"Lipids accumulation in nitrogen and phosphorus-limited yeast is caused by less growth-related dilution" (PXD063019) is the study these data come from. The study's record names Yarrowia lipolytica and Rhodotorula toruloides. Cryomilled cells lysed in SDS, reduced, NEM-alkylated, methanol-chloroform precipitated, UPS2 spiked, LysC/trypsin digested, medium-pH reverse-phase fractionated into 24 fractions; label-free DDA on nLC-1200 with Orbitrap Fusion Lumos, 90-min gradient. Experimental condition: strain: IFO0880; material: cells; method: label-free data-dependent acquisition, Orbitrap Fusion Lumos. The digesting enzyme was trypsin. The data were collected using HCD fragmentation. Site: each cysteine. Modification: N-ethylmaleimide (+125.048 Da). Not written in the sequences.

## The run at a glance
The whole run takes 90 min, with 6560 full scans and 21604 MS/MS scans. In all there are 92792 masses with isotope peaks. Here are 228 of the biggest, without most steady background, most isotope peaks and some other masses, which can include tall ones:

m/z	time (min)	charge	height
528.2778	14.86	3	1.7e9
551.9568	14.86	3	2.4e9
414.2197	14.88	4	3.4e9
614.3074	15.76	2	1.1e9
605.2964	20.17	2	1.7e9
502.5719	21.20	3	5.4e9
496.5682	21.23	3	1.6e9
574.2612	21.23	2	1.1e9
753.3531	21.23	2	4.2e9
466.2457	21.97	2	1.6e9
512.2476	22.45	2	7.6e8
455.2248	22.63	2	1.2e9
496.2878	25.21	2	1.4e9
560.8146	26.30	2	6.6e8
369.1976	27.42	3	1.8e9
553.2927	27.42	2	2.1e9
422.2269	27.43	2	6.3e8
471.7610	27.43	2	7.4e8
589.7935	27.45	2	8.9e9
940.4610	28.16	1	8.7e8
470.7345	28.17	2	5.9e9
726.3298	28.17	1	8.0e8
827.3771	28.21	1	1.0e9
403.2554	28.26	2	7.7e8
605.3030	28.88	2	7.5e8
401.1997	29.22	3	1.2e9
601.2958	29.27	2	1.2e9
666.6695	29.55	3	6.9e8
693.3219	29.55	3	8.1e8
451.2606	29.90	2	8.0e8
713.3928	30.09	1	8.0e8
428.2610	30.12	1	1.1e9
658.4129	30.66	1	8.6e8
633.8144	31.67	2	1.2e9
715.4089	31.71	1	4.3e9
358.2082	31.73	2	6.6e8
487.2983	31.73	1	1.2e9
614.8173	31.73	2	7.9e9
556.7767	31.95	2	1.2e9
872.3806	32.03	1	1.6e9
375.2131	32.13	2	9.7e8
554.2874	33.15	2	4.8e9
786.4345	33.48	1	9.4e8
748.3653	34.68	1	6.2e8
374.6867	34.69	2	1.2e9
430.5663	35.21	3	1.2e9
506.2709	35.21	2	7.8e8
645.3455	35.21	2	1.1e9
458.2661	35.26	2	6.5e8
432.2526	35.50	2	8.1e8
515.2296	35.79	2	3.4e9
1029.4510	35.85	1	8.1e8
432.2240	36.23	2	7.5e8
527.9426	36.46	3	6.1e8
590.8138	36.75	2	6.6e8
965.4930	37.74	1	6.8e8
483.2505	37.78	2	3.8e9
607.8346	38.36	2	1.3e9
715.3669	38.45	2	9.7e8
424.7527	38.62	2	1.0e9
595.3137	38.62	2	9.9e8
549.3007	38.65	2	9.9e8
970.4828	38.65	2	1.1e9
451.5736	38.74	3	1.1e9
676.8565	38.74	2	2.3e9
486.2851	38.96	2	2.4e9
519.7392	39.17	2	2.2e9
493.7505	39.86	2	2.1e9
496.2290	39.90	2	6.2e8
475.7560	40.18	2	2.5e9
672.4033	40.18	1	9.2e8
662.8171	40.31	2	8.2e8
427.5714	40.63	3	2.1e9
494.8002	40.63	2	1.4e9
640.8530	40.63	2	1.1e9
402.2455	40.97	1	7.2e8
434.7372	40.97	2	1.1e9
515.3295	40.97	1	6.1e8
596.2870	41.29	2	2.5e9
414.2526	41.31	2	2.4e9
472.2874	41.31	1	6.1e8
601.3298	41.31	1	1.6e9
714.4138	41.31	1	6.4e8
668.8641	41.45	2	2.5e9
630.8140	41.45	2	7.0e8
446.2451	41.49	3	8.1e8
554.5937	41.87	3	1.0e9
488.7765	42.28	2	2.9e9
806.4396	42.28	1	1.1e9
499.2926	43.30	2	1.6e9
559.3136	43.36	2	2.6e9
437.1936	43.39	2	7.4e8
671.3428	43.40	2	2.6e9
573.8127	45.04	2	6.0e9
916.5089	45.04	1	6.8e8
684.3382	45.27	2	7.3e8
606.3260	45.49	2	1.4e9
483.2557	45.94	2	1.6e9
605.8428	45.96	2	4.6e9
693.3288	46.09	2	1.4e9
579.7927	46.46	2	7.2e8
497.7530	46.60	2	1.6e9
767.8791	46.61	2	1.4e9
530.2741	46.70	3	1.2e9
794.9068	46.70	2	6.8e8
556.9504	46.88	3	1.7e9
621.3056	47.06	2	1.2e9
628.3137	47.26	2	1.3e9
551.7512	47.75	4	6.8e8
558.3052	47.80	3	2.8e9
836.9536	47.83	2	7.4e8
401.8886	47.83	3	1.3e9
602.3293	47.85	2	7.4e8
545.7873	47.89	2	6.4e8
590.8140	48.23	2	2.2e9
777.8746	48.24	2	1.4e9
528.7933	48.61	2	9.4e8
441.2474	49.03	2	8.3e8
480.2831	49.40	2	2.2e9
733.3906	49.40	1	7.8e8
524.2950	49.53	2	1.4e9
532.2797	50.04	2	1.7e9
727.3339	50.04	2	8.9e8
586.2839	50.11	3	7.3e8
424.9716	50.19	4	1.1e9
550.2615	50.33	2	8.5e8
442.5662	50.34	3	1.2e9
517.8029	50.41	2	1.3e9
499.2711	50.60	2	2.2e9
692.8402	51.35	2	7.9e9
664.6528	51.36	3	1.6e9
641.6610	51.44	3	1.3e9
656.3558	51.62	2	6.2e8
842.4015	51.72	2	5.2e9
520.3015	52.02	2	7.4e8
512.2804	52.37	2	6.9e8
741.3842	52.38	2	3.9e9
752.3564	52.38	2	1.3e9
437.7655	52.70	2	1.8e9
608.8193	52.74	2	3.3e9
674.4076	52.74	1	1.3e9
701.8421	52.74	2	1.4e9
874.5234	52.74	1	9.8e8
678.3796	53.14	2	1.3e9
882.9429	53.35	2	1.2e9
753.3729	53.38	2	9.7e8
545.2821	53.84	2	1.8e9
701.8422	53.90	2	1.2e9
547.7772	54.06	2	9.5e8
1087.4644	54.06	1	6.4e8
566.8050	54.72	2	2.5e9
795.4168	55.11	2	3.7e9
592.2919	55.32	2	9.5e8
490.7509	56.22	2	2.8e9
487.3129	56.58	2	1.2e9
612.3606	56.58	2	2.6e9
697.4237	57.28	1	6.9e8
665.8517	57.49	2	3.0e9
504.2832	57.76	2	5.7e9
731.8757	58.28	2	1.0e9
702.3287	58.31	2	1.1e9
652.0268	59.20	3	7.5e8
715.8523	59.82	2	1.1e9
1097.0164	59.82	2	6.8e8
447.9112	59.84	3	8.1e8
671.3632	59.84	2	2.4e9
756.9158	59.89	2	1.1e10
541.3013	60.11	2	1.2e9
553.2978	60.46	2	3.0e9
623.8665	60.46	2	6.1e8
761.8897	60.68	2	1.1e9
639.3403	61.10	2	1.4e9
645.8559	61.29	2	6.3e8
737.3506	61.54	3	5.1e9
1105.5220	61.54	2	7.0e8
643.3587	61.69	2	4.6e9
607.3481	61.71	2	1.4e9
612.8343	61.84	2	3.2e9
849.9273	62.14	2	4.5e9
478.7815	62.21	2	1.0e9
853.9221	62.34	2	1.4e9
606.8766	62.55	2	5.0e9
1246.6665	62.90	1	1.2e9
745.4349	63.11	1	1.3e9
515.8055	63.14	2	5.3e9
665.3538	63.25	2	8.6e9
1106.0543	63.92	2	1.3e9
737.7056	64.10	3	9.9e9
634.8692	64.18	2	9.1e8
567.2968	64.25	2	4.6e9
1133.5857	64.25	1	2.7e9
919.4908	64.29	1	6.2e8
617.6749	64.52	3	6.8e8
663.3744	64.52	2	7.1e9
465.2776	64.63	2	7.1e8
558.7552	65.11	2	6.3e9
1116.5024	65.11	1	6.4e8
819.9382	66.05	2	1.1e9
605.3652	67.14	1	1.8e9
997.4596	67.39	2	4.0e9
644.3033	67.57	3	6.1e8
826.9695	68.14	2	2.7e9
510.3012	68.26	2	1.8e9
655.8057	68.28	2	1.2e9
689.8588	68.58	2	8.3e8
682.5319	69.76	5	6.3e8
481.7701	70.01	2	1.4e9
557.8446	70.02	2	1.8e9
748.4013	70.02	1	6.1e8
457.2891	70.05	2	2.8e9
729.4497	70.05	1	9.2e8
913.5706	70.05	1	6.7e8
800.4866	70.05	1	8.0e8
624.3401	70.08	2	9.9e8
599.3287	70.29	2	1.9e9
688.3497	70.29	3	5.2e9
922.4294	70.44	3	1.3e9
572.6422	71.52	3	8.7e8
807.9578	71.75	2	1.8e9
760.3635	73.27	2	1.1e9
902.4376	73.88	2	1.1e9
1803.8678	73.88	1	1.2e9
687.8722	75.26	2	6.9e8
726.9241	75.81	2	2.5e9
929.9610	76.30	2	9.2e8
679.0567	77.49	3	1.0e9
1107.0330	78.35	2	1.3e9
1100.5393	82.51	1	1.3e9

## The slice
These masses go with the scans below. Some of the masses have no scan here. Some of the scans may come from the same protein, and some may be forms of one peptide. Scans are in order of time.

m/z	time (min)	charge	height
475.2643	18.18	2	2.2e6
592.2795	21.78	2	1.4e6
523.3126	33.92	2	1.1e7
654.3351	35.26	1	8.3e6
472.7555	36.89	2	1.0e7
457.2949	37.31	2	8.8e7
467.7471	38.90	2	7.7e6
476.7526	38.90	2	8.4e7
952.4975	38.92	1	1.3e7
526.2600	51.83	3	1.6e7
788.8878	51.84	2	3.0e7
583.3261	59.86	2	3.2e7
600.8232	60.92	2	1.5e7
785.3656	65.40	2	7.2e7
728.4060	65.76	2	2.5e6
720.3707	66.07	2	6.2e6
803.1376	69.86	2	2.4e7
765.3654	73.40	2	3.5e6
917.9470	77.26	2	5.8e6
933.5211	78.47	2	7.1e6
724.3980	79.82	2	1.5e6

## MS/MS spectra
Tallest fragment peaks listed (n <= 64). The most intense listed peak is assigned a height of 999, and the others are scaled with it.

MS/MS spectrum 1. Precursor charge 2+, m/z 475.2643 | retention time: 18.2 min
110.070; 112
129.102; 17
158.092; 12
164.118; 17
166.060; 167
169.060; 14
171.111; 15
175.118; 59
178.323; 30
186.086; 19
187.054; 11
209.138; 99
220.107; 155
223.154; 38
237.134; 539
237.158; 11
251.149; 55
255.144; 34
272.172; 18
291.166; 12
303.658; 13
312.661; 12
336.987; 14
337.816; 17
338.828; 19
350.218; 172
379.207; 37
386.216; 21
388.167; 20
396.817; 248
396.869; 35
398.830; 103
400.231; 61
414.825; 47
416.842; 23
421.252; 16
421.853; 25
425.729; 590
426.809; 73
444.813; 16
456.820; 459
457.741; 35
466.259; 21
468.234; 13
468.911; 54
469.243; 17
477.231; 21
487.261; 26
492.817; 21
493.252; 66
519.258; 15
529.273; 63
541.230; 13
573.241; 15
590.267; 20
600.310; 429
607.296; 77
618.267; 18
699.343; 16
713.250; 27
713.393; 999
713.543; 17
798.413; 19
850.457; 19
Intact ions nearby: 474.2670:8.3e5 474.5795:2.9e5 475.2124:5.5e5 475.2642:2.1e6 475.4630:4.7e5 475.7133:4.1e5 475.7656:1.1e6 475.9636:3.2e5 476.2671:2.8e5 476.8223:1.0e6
Proposed peptide: VHLAEQPR, probability 0.99
Protein: Short-chain dehydrogenase/reductase SDR family protein (FGENESH: predicted gene_7.225, A0A0K3CE12)
Fragment matches: immonium H (110.070), y1-NH3+ (158.092), y1+ (175.118), a2+ (209.138), HL-CO internal (223.154), b2+ (237.134), HL internal (251.149), y2-NH3+ (255.144), y2+ (272.172), b3+ (350.218), b7-H2O++ (379.207), y3+ (400.231), b4+ (421.252), y7++ (425.729), p-H2O++ (466.259), y4+ (529.273), y5+ (600.310), y6+ (713.393), y7+ (850.457)

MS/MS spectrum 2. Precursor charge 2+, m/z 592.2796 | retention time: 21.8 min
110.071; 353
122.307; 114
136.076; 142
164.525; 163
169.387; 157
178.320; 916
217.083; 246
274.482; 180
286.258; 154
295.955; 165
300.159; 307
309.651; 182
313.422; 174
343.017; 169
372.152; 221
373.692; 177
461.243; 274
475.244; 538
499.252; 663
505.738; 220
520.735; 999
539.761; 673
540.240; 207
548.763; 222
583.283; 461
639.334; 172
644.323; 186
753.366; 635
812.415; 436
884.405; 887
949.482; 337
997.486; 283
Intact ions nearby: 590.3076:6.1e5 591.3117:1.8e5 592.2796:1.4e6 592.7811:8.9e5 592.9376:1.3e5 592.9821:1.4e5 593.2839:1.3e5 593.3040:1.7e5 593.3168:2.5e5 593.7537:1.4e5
Proposed peptide: ADLMGRPAHES, probability 0.99
Protein: Hydrolase (FGENESH: predicted gene_6.62, A0A0K3CC38)
Fragment matches: immonium H (110.071), y2-H2O+ (217.083), b3+ (300.159), y3+ (372.152), b9++ (475.244), y9++ (499.252), b10++ (539.761), y5+ (540.240), p-H2O++ (583.283), b6+ (644.323), y7+ (753.366), b8+ (812.415), y8+ (884.405), b9+ (949.482), y9+ (997.486)

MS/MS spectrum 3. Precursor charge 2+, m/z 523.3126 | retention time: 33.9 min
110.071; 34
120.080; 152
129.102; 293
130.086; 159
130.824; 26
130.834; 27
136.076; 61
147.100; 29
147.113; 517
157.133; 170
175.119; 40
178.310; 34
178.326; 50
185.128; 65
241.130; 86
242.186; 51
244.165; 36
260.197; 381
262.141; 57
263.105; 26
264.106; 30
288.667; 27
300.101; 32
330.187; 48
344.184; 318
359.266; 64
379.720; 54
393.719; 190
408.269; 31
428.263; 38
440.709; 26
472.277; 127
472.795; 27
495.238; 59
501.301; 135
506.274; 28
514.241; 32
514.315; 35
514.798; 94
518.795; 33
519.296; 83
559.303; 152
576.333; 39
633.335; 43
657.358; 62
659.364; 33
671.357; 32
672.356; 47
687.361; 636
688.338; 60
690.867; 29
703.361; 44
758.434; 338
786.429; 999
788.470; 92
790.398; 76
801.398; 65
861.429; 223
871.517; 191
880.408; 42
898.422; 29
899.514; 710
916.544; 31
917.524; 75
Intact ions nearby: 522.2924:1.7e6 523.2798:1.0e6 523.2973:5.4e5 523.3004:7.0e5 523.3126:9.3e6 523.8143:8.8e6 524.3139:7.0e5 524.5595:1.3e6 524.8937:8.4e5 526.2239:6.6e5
Proposed peptide: TRVAMQVLK, probability 0.98
Protein: Uridine kinase (FGENESH: predicted gene_1.234, A0A0K3C6A2)
Fragment matches: y1-H2O+ (129.102), y1-NH3+ (130.086), y1+ (147.113), b2-NH3+ (241.130), y2-H2O+ (242.186), y4++ (244.165), y2+ (260.197), b6++ (344.184), y3+ (359.266), b7++ (393.719), b4+ (428.263), p-NH3++ (514.798), b5+ (559.303), a6+ (659.364), b6+ (687.361), a7+ (758.434), b7+ (786.429), y7+ (788.470), a8+ (871.517), b8+ (899.514)

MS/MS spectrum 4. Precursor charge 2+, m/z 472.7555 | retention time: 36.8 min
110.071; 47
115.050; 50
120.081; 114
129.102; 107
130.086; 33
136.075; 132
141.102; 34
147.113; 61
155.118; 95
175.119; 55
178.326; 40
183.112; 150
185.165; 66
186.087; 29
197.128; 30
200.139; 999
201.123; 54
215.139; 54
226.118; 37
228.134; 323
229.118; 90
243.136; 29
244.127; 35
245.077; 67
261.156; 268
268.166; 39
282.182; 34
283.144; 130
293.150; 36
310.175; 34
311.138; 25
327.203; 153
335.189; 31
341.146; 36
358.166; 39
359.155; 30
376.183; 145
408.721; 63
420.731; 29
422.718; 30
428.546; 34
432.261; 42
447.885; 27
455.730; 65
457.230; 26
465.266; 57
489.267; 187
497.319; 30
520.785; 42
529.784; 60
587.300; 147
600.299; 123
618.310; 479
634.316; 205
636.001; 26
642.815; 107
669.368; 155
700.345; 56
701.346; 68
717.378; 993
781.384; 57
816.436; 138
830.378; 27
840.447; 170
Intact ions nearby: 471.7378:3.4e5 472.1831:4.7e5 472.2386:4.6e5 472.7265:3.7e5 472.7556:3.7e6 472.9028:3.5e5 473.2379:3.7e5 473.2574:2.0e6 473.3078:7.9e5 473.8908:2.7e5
Proposed peptide: no peptide assigned

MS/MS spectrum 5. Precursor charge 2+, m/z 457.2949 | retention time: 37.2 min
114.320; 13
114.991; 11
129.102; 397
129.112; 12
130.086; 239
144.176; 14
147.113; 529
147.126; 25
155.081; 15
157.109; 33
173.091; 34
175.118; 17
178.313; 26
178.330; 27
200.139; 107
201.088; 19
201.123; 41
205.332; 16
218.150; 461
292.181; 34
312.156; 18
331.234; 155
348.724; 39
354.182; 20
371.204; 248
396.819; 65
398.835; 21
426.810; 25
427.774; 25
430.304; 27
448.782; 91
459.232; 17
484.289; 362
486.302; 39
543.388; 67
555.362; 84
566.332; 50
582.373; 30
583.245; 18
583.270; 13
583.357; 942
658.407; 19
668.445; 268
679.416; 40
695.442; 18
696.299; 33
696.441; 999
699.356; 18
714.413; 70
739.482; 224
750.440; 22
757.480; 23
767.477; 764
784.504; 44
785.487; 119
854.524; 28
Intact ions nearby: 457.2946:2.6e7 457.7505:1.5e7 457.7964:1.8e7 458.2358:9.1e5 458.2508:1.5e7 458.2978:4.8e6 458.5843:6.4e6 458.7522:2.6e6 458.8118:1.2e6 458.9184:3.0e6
Proposed peptide: RVDIVLAK, probability 0.99
Protein: Phosphotransferase (FGENESH: predicted gene_12.176, A0A0K3CNU2)
Fragment matches: y1-H2O+ (129.102), a1+ (129.112), y1-NH3+ (130.086), y1+ (147.113), y2-H2O+ (200.139), y2-NH3+ (201.123), y2+ (218.150), b5++ (292.181), y3+ (331.234), b6++ (348.724), b3-NH3+ (354.182), b3+ (371.204), y4+ (430.304), p-NH3++ (448.782), b4+ (484.289), y5+ (543.388), a5+ (555.362), b5-NH3+ (566.332), b5+ (583.357), y6+ (658.407), a6+ (668.445), b6-NH3+ (679.416), b6+ (696.441), a7+ (739.482), y7+ (757.480), b7+ (767.477)

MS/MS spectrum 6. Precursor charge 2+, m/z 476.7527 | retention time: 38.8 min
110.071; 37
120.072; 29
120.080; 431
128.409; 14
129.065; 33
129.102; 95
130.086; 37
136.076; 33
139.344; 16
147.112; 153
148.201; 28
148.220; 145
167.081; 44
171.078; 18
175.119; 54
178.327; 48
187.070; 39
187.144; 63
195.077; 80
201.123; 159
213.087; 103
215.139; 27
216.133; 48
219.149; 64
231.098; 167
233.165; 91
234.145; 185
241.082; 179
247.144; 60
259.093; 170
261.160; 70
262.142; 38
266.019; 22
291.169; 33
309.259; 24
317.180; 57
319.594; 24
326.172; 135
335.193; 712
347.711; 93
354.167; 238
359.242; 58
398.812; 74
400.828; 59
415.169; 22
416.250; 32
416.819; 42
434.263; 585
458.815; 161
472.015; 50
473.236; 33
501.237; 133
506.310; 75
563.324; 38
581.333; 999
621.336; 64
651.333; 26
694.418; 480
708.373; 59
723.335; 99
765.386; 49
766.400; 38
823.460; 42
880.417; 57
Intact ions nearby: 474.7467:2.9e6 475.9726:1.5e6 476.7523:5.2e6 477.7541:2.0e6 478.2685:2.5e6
Proposed peptide: EEIFVTSK, probability 0.99
Protein: BY PROTMAP: gi|472584787|gb|EMS22362.1| aldo/keto reductase [Rhodosporidium toruloides NP11] gi|647401078|emb|CDR47047.1| RHTO0S13e05160g1_1 [Rhodosporidium toruloides] (FGENESH: predicted gene_18.99, A0A0K3CS68)
Fragment matches: immonium F (120.080), y1-H2O+ (129.102), y1-NH3+ (130.086), y1+ (147.112), VT internal (201.123), y2-H2O+ (216.133), FV-CO internal (219.149), a2+ (231.098), IF-CO internal (233.165), y2+ (234.145), b2-H2O+ (241.082), FV internal (247.144), b2+ (259.093), IF internal (261.160), y5++ (291.169), y3-H2O+ (317.180), y3+ (335.193), y6++ (347.711), b3-H2O+ (354.167), y4-H2O+ (416.250), y4+ (434.263), b4-H2O+ (501.237), y5-H2O+ (563.324), y5+ (581.333), y6+ (694.418), y7+ (823.460)

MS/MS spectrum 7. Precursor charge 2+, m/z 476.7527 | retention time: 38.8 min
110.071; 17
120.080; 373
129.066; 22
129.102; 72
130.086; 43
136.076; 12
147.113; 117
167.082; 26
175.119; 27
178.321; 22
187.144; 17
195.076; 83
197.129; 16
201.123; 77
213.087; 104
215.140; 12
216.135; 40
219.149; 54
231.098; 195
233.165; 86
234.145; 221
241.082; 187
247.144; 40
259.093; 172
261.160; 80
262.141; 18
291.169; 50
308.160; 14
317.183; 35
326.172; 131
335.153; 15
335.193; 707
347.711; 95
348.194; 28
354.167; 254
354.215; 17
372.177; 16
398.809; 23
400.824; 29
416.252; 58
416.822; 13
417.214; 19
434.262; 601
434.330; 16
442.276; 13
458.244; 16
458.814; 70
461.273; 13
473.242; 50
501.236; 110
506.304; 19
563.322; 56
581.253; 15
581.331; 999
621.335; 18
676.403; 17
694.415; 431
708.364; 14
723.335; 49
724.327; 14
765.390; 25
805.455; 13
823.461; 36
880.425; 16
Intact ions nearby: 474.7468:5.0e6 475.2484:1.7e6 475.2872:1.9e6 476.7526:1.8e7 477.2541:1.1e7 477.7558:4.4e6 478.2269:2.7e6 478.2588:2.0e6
Same precursor as scan 6 and at about the same time. Recurring here: that scan's y2+, y3+, y4+, y5+, y5++, y6+, y6++ and y7+.
Proposed peptide: EEIFVTSK, probability 0.99
Protein: BY PROTMAP: gi|472584787|gb|EMS22362.1| aldo/keto reductase [Rhodosporidium toruloides NP11] gi|647401078|emb|CDR47047.1| RHTO0S13e05160g1_1 [Rhodosporidium toruloides] (FGENESH: predicted gene_18.99, A0A0K3CS68)
Fragment matches: immonium F (120.080), y1-H2O+ (129.102), y1-NH3+ (130.086), y1+ (147.113), VT internal (201.123), y2-H2O+ (216.135), FV-CO internal (219.149), a2+ (231.098), IF-CO internal (233.165), y2+ (234.145), b2-H2O+ (241.082), FV internal (247.144), b2+ (259.093), IF internal (261.160), y5++ (291.169), y3-H2O+ (317.183), y3+ (335.193), y6++ (347.711), FVT internal (348.194), b3-H2O+ (354.167), b3+ (372.177), y4-H2O+ (416.252), y4+ (434.262), IFVT internal (461.273), b4-H2O+ (501.236), y5-H2O+ (563.322), y5+ (581.331), y6-H2O+ (676.403), y6+ (694.415), y7-H2O+ (805.455), y7+ (823.461)

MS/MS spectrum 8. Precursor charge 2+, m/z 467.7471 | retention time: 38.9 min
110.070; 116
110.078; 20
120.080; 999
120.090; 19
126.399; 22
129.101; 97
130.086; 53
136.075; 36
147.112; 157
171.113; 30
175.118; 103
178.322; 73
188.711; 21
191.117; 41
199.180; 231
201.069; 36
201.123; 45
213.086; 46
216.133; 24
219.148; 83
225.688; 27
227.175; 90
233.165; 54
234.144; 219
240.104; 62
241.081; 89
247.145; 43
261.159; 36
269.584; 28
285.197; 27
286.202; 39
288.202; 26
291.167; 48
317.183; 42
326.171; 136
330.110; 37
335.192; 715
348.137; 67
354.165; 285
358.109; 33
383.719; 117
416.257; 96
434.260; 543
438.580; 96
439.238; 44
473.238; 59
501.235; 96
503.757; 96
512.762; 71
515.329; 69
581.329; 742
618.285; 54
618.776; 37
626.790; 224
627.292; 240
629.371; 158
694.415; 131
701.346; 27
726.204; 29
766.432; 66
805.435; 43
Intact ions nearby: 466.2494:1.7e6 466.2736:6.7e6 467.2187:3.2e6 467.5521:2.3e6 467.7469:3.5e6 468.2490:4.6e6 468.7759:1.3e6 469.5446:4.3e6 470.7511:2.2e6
Relative to scan 6, this peptide measures about 18.01 Da lighter. The peaks in common include scan 6's y1+, y2+, y3+, y4+, y5+, y5++ and y6+. Shifted by that mass: scan 6's b2+ to 241.081, y7+ to 805.435.
Proposed peptide: EE(-h2o)IFVTSK, probability 0.50 or E(-h2o)EIFVTSK, probability 0.40
Positional isomers that this scan does not fully resolve.
Protein: BY PROTMAP: gi|472584787|gb|EMS22362.1| aldo/keto reductase [Rhodosporidium toruloides NP11] gi|647401078|emb|CDR47047.1| RHTO0S13e05160g1_1 [Rhodosporidium toruloides] (FGENESH: predicted gene_18.99, A0A0K3CS68)
Fragment matches (first sequence): immonium F (120.080), y1-H2O+ (129.101), y1-NH3+ (130.086), y1+ (147.112), VT internal (201.123), a2+ (213.086), y2-H2O+ (216.133), FV-CO internal (219.148), IF-CO internal (233.165), y2+ (234.144), b2+ (241.081), FV internal (247.145), IF internal (261.159), y5++ (291.167), y3-H2O+ (317.183), a3+ (326.171), y3+ (335.192), b3+ (354.165), y4+ (434.260), a4+ (473.238), b4+ (501.235), y5+ (581.329), y6+ (694.415), b6+ (701.346), y7+ (805.435)

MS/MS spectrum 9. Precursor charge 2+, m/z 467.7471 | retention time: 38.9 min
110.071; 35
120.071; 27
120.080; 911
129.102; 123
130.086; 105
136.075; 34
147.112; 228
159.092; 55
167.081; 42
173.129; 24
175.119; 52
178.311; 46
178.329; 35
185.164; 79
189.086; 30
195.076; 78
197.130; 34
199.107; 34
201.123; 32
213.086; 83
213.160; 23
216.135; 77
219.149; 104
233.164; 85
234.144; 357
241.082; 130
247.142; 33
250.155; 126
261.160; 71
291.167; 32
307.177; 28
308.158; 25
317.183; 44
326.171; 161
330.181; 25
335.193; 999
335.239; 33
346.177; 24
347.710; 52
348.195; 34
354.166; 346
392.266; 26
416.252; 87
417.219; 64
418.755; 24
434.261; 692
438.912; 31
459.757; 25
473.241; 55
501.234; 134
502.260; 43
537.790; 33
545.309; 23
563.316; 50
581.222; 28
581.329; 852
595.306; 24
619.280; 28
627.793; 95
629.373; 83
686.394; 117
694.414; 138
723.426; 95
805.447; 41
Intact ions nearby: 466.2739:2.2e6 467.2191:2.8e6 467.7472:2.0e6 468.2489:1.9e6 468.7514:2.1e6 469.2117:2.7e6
Compared with scan 6, the neutral mass is about 18.01 Da lighter. The peaks in common include that scan's y1+, y2+, y3+, y4+, y5+, y5++, y6+ and y6++. Moved by the same mass: scan 6's b2+ to 241.082, y7+ to 805.447.
Proposed peptide: EE(-h2o)IFVTSK, probability 0.50 or E(-h2o)EIFVTSK, probability 0.40
Positional isomers that this scan does not fully resolve.
Protein: BY PROTMAP: gi|472584787|gb|EMS22362.1| aldo/keto reductase [Rhodosporidium toruloides NP11] gi|647401078|emb|CDR47047.1| RHTO0S13e05160g1_1 [Rhodosporidium toruloides] (FGENESH: predicted gene_18.99, A0A0K3CS68)
Fragment matches (first sequence): immonium F (120.080), y1-H2O+ (129.102), y1-NH3+ (130.086), y1+ (147.112), VT-CO internal (173.129), TS internal (189.086), VT internal (201.123), a2+ (213.086), y2-H2O+ (216.135), FV-CO internal (219.149), IF-CO internal (233.164), y2+ (234.144), b2+ (241.082), FV internal (247.142), IF internal (261.160), y5++ (291.167), y3-H2O+ (317.183), a3+ (326.171), FVT-H2O internal (330.181), y3+ (335.193), y6++ (347.710), FVT internal (348.195), b3+ (354.166), y4-H2O+ (416.252), y4+ (434.261), a4+ (473.241), b4+ (501.234), y5-H2O+ (563.316), y5+ (581.329), y6+ (694.414), y7+ (805.447)

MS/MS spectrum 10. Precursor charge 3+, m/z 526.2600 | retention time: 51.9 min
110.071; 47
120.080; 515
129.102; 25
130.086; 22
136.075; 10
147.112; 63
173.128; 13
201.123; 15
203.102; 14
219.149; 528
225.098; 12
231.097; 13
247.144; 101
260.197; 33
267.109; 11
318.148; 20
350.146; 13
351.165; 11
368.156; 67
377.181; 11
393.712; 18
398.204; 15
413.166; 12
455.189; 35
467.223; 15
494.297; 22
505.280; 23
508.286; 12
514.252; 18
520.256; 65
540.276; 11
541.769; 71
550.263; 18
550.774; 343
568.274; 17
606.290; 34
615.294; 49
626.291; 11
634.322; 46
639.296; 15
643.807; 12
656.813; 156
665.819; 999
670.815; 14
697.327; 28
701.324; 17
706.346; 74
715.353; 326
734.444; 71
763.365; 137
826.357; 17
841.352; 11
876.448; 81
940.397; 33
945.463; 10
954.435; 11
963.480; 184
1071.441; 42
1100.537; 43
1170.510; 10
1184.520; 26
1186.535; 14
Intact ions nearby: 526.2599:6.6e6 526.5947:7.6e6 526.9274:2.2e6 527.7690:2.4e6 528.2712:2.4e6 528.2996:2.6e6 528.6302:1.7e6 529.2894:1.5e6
Proposed peptide: FVTEHSIEENMLK, probability 0.99
Protein: Helicase SWR1 (AAT19DRAFT_16067, A0A2T0A5L7)
Fragment matches: immonium H (110.071), immonium F (120.080), y1-H2O+ (129.102), y1-NH3+ (130.086), y1+ (147.112), VT-CO internal (173.128), VT internal (201.123), TE-CO internal (203.102), a2+ (219.149), HS internal (225.098), TE internal (231.097), b2+ (247.144), y2+ (260.197), EH internal (267.109), TEH-H2O internal (350.146), b6++ (351.165), TEH internal (368.156), TEHS internal (455.189), VTEH internal (467.223), y4+ (505.280), p-H2O+++ (520.256), y9-H2O++ (541.769), y9++ (550.774), y10-H2O++ (606.290), y10++ (615.294), y5+ (634.322), y11-H2O++ (656.813), y11++ (665.819), b6+ (701.324), y12-H2O++ (706.346), y12++ (715.353), y6+ (763.365), y7+ (876.448), y8-H2O+ (945.463), y8+ (963.480), y9+ (1100.537), b10+ (1186.535)

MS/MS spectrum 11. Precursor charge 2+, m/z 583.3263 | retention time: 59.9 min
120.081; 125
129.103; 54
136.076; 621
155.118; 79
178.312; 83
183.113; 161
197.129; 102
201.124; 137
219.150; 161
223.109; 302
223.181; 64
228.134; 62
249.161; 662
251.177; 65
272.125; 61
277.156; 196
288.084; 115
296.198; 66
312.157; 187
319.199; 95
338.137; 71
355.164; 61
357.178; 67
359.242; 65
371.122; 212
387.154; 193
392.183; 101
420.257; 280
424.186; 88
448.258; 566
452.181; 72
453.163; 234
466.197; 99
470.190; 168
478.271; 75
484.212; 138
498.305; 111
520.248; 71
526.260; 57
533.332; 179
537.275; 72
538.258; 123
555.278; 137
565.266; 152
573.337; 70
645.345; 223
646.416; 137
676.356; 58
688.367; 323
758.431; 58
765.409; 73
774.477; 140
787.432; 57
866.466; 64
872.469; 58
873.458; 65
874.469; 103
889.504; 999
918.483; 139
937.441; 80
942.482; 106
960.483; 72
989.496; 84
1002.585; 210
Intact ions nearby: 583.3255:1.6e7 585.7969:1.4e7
Proposed peptide: YLDQLLTTAK, probability 0.99
Protein: BY PROTMAP: gi|472584787|gb|EMS22362.1| aldo/keto reductase [Rhodosporidium toruloides NP11] gi|647401078|emb|CDR47047.1| RHTO0S13e05160g1_1 [Rhodosporidium toruloides] (FGENESH: predicted gene_18.99, A0A0K3CS68)
Fragment matches: y1-H2O+ (129.103), immonium Y (136.076), y2-NH3+ (201.124), a2+ (249.161), b2+ (277.156), y3+ (319.199), LDQ internal (357.178), b3+ (392.183), y5+ (533.332), y6+ (646.416), y7+ (774.477), y8-NH3+ (872.469), y8+ (889.504), y9+ (1002.585)

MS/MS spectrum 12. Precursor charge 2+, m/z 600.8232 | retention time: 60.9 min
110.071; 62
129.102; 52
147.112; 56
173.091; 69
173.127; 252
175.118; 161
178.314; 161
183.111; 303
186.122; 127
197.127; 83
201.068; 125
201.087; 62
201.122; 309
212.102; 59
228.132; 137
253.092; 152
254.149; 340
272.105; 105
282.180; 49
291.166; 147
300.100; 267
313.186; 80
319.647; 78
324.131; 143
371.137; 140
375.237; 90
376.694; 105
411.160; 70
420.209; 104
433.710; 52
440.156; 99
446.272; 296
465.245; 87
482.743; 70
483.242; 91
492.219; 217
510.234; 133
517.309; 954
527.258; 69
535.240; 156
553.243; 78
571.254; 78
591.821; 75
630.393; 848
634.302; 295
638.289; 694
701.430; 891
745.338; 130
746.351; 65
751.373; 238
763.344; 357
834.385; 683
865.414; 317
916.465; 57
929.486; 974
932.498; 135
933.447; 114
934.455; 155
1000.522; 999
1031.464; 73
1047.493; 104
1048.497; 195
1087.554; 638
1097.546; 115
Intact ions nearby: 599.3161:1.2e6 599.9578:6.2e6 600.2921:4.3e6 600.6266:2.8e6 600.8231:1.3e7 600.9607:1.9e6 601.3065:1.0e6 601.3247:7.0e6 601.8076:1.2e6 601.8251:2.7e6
Proposed peptide: LSACAIAATVR, probability 0.99
Protein: Phosphotransferase (FGENESH: predicted gene_12.176, A0A0K3CNU2)
Fragment matches: AT internal (173.091), a2+ (173.127), y1+ (175.118), b2-H2O+ (183.111), b2+ (201.122), b3-H2O+ (254.149), AC-CO internal (272.105), AC internal (300.100), ACA internal (371.137), y3+ (375.237), y4+ (446.272), y8++ (465.245), y5+ (517.309), b5-H2O+ (553.243), b5+ (571.254), p-H2O++ (591.821), y6+ (630.393), y7+ (701.430), y8+ (929.486), y9+ (1000.522), y10+ (1087.554)
Apparently also in the isolation window: DHASVQINVAEVDESGK, 3+, precursor 599.96. Ions: y1+ (147.112), b2+ (253.092), y3+ (291.166), b3+ (324.131), b4+ (411.160), y4+ (420.209), b5+ (510.234), y6+ (634.302), b6+ (638.289), b7+ (751.373), y7+ (763.344), y8+ (834.385), b8+ (865.414), y9+ (933.447), y10+ (1047.493)

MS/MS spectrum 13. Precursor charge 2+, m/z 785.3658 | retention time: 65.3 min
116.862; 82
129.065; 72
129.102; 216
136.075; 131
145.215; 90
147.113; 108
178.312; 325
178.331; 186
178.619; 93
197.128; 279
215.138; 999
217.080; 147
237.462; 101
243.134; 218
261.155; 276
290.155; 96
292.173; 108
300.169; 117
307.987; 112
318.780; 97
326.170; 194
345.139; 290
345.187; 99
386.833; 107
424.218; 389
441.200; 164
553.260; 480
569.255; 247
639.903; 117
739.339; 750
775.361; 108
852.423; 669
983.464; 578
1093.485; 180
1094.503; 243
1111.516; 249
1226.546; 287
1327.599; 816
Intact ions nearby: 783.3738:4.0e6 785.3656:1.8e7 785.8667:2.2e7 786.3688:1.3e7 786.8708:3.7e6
Proposed peptide: EITDQMLWEYNK, probability 0.99
Protein: Phosphotransferase (FGENESH: predicted gene_12.176, A0A0K3CNU2)
Fragment matches: y1-H2O+ (129.102), immonium Y (136.075), y1+ (147.113), a2+ (215.138), TD internal (217.080), b2+ (243.134), y2+ (261.155), LW internal (300.169), b3-H2O+ (326.170), TDQ internal (345.139), y3+ (424.218), b4-H2O+ (441.200), y4+ (553.260), b5-H2O+ (569.255), y5+ (739.339), y6+ (852.423), y7+ (983.464), y8-NH3+ (1094.503), y8+ (1111.516), y9+ (1226.546), y10+ (1327.599)

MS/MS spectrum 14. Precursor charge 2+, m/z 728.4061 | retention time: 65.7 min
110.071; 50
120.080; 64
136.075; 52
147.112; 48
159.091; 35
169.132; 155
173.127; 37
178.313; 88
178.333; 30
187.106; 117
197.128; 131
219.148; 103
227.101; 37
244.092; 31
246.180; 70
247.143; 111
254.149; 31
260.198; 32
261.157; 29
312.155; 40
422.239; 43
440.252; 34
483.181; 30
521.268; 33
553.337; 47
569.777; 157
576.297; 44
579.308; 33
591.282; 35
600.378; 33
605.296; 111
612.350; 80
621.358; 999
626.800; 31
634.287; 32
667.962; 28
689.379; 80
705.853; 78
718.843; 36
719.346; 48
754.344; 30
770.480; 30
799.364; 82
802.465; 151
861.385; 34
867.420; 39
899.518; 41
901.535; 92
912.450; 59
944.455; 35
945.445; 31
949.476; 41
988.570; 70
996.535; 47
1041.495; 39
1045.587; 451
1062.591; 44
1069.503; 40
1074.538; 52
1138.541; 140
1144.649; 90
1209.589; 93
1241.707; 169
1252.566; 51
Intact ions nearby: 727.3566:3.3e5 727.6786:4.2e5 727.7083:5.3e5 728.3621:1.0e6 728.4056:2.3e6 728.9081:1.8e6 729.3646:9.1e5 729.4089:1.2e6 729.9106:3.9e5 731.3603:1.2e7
Proposed peptide: DVPVGSVLIQSDVK, probability 0.99
Protein: Uridine kinase (FGENESH: predicted gene_1.234, A0A0K3C6A2)
Fragment matches: y1+ (147.112), VP-CO internal (169.132), a2+ (187.106), VP internal (197.128), y2+ (246.180), PVG internal (254.149), b3+ (312.155), PVGSV internal (440.252), PVGSVL internal (553.337), y5+ (576.297), y12-H2O++ (612.350), y12++ (621.358), y6+ (689.379), y7+ (802.465), y8+ (901.535), y9+ (988.570), y10+ (1045.587), y11+ (1144.649), y12+ (1241.707)

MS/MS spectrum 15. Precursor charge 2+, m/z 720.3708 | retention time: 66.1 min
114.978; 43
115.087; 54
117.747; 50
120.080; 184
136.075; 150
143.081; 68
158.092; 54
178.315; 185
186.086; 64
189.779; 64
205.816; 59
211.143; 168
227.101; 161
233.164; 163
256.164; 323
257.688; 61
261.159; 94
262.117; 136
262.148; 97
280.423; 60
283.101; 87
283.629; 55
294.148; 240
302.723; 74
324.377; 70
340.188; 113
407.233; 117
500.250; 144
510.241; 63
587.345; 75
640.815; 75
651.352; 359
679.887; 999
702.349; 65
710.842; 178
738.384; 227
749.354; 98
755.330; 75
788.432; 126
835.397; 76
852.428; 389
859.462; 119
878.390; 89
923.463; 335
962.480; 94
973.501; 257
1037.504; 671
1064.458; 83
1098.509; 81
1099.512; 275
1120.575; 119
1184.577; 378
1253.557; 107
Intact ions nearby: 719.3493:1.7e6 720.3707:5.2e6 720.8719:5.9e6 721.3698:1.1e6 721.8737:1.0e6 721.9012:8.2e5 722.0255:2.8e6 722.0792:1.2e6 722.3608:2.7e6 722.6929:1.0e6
Proposed peptide: AALFNANSPFIM(ox)K, probability 0.99
Protein: Short-chain dehydrogenase/reductase SDR family protein (FGENESH: predicted gene_7.225, A0A0K3CE12)
Fragment matches: a2+ (115.087), immonium F (120.080), b2+ (143.081), NA-CO internal (158.092), NA internal (186.086), LF-CO internal (233.164), b3+ (256.164), LF internal (261.159), FN internal (262.117), y2+ (294.148), y3+ (407.233), b5-NH3+ (500.250), y11-NH3++ (640.815), y5+ (651.352), b7+ (702.349), y6+ (738.384), y7-CH4SO+ (788.432), y7-NH3+ (835.397), y7+ (852.428), y8-CH4SO+ (859.462), y8+ (923.463), y9+ (1037.504), y10-CH4SO+ (1120.575), y10+ (1184.577)

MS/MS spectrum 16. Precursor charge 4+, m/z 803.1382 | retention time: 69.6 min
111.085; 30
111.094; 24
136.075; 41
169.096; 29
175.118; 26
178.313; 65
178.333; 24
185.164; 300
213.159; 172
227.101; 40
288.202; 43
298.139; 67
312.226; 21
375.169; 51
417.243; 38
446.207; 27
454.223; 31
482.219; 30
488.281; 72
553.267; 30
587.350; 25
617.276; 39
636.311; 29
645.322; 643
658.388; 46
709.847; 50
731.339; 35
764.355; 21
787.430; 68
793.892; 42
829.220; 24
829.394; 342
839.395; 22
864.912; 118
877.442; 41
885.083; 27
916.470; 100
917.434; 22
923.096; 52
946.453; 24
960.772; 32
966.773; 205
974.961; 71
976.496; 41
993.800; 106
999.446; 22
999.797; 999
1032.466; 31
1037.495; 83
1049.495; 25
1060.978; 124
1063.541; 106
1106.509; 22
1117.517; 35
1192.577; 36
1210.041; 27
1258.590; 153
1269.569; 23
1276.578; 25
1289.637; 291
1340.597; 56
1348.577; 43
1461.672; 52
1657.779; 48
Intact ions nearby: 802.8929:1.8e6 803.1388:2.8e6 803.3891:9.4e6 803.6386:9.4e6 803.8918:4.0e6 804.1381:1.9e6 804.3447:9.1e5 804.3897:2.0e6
Proposed peptide: no reliable match

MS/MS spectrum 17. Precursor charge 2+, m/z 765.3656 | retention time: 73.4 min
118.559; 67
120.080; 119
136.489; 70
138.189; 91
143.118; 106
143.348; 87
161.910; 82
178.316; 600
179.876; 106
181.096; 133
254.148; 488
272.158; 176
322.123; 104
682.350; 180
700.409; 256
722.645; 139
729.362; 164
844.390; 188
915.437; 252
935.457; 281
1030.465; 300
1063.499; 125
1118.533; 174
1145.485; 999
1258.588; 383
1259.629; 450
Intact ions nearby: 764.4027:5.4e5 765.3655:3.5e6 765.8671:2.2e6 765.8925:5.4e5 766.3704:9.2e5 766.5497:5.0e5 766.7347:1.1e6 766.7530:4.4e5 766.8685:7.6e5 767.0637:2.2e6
Proposed peptide: ASLIDDADCLAAAR, probability 0.90
Protein: Phosphotransferase (FGENESH: predicted gene_12.176, A0A0K3CNU2)
Fragment matches: b3-H2O+ (254.148), b3+ (272.158), y6+ (729.362), y7+ (844.390), y8+ (915.437), y9+ (1030.465), y10+ (1145.485), y11+ (1258.588)

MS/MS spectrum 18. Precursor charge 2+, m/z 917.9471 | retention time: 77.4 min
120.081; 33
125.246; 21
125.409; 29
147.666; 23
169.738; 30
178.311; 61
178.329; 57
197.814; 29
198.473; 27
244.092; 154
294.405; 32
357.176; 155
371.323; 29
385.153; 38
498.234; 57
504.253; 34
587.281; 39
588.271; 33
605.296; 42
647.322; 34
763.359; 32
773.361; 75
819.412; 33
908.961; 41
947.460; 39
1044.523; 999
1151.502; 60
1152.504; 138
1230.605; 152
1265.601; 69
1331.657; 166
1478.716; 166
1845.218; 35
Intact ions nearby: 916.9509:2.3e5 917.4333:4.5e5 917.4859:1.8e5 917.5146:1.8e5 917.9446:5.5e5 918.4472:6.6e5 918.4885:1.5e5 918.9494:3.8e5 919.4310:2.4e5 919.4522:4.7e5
Proposed peptide: NEIFTWPGATAGQTWR, probability 0.99
Protein: Uncharacterized protein (FGENESH: predicted gene_17.107, A0A0K3CQX3)
Fragment matches: immonium F (120.081), b2+ (244.092), b3+ (357.176), b4+ (504.253), b5-H2O+ (587.281), b5-NH3+ (588.271), b5+ (605.296), y5+ (647.322), b6-H2O+ (773.361), y7+ (819.412), y9+ (947.460), y10+ (1044.523), y11+ (1230.605), y12+ (1331.657), y13+ (1478.716)

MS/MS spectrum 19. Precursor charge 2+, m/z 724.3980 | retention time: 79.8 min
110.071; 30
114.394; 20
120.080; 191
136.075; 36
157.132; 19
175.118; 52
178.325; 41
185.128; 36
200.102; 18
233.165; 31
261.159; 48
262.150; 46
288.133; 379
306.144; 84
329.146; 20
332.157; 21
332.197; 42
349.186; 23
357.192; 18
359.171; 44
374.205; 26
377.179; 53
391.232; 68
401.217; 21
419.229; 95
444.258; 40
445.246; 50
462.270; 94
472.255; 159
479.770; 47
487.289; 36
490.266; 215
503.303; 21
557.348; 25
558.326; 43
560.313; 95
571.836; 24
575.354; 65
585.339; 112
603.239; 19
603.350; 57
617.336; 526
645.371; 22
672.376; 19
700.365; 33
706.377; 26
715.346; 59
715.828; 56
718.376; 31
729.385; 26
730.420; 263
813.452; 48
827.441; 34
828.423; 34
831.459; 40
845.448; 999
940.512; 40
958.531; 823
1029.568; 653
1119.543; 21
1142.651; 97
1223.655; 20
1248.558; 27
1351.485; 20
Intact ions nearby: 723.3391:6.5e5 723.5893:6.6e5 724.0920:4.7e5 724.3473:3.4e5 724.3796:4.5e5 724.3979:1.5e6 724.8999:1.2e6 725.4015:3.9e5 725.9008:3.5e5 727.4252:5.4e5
Proposed peptide: GTFLALDLGGTNLR, probability 0.99
Protein: Phosphotransferase (FGENESH: predicted gene_12.176, A0A0K3CNU2)
Fragment matches: immonium F (120.080), LA-CO internal (157.132), y1+ (175.118), LA internal (185.128), FL-CO internal (233.165), FL internal (261.159), b3-H2O+ (288.133), b3+ (306.144), FLA internal (332.197), a4+ (391.232), b4-H2O+ (401.217), b4+ (419.229), a5+ (462.270), b5-H2O+ (472.255), y9++ (479.770), b5+ (490.266), y5+ (560.313), y11++ (571.836), a6+ (575.354), b6-H2O+ (585.339), b6+ (603.350), y6+ (617.336), b7-H2O+ (700.365), b7+ (718.376), y7+ (730.420), b8-H2O+ (813.452), y8-H2O+ (827.441), y8-NH3+ (828.423), b8+ (831.459), y8+ (845.448), y9-H2O+ (940.512), y9+ (958.531), y10+ (1029.568), y11+ (1142.651)

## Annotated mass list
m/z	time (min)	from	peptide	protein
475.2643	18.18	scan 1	VHLAEQPR	Short-chain dehydrogenase/reductase SDR family protein (A0A0K3CE12)
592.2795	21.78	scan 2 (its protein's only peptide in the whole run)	ADLMGRPAHES	Hydrolase (A0A0K3CC38) (rests on one peptide)
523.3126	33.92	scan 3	TRVAMQVLK	Uridine kinase (A0A0K3C6A2)
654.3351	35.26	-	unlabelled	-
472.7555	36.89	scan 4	unlabelled	-
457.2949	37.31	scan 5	RVDIVLAK	Phosphotransferase (A0A0K3CNU2)
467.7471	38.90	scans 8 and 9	EE(-h2o)IFVTSK (site uncertain)	BY PROTMAP: gi|472584787|gb|EMS22362.1| aldo/keto reductase [Rhodosporidium toruloides NP11] gi|647401078|emb|CDR47047.1| RHTO0S13e05160g1_1 [Rhodosporidium toruloides] (A0A0K3CS68)
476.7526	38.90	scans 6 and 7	EEIFVTSK	BY PROTMAP: gi|472584787|gb|EMS22362.1| aldo/keto reductase [Rhodosporidium toruloides NP11] gi|647401078|emb|CDR47047.1| RHTO0S13e05160g1_1 [Rhodosporidium toruloides] (A0A0K3CS68)
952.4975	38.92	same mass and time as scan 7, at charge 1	EEIFVTSK	BY PROTMAP: gi|472584787|gb|EMS22362.1| aldo/keto reductase [Rhodosporidium toruloides NP11] gi|647401078|emb|CDR47047.1| RHTO0S13e05160g1_1 [Rhodosporidium toruloides] (A0A0K3CS68)
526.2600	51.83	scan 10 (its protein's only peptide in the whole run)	FVTEHSIEENMLK	Helicase SWR1 (A0A2T0A5L7) (rests on one peptide)
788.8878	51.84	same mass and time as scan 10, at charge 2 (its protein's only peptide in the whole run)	FVTEHSIEENMLK	Helicase SWR1 (A0A2T0A5L7) (rests on one peptide)
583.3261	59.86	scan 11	YLDQLLTTAK	BY PROTMAP: gi|472584787|gb|EMS22362.1| aldo/keto reductase [Rhodosporidium toruloides NP11] gi|647401078|emb|CDR47047.1| RHTO0S13e05160g1_1 [Rhodosporidium toruloides] (A0A0K3CS68)
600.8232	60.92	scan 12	LSACAIAATVR	Phosphotransferase (A0A0K3CNU2)
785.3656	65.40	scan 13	EITDQMLWEYNK	Phosphotransferase (A0A0K3CNU2)
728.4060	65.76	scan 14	DVPVGSVLIQSDVK	Uridine kinase (A0A0K3C6A2)
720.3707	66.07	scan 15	AALFNANSPFIM(ox)K	Short-chain dehydrogenase/reductase SDR family protein (A0A0K3CE12)
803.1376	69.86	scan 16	unlabelled	-
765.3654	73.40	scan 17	ASLIDDADCLAAAR	Phosphotransferase (A0A0K3CNU2)
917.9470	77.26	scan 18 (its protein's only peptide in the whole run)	NEIFTWPGATAGQTWR	Uncharacterized protein (A0A0K3CQX3) (rests on one peptide)
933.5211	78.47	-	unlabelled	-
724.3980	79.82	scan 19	GTFLALDLGGTNLR	Phosphotransferase (A0A0K3CNU2)

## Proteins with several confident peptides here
- Scans 1 and 15: 2 peptides of Short-chain dehydrogenase/reductase SDR family protein (FGENESH: predicted gene_7.225, A0A0K3CE12). These scans cover residues 89-101 and 222-229 of its 245 residues.
- Scans 3 and 14: 2 peptides of Uridine kinase (FGENESH: predicted gene_1.234, A0A0K3C6A2). These scans cover residues 72-80 and 410-423 of its 551 residues.
- Scans 5, 12, 13, 17 and 19: 5 peptides of Phosphotransferase (FGENESH: predicted gene_12.176, A0A0K3CNU2). These scans cover residues 39-50, 82-95, 386-399, 411-421 and 470-477 of its 504 residues.
- Scans 6, 7, 8, 9 and 11: 2 peptides of BY PROTMAP: gi|472584787|gb|EMS22362.1| aldo/keto reductase [Rhodosporidium toruloides NP11] gi|647401078|emb|CDR47047.1| RHTO0S13e05160g1_1 [Rhodosporidium toruloides] (FGENESH: predicted gene_18.99, A0A0K3CS68). These scans cover residues 73-80 and 169-178 of its 305 residues.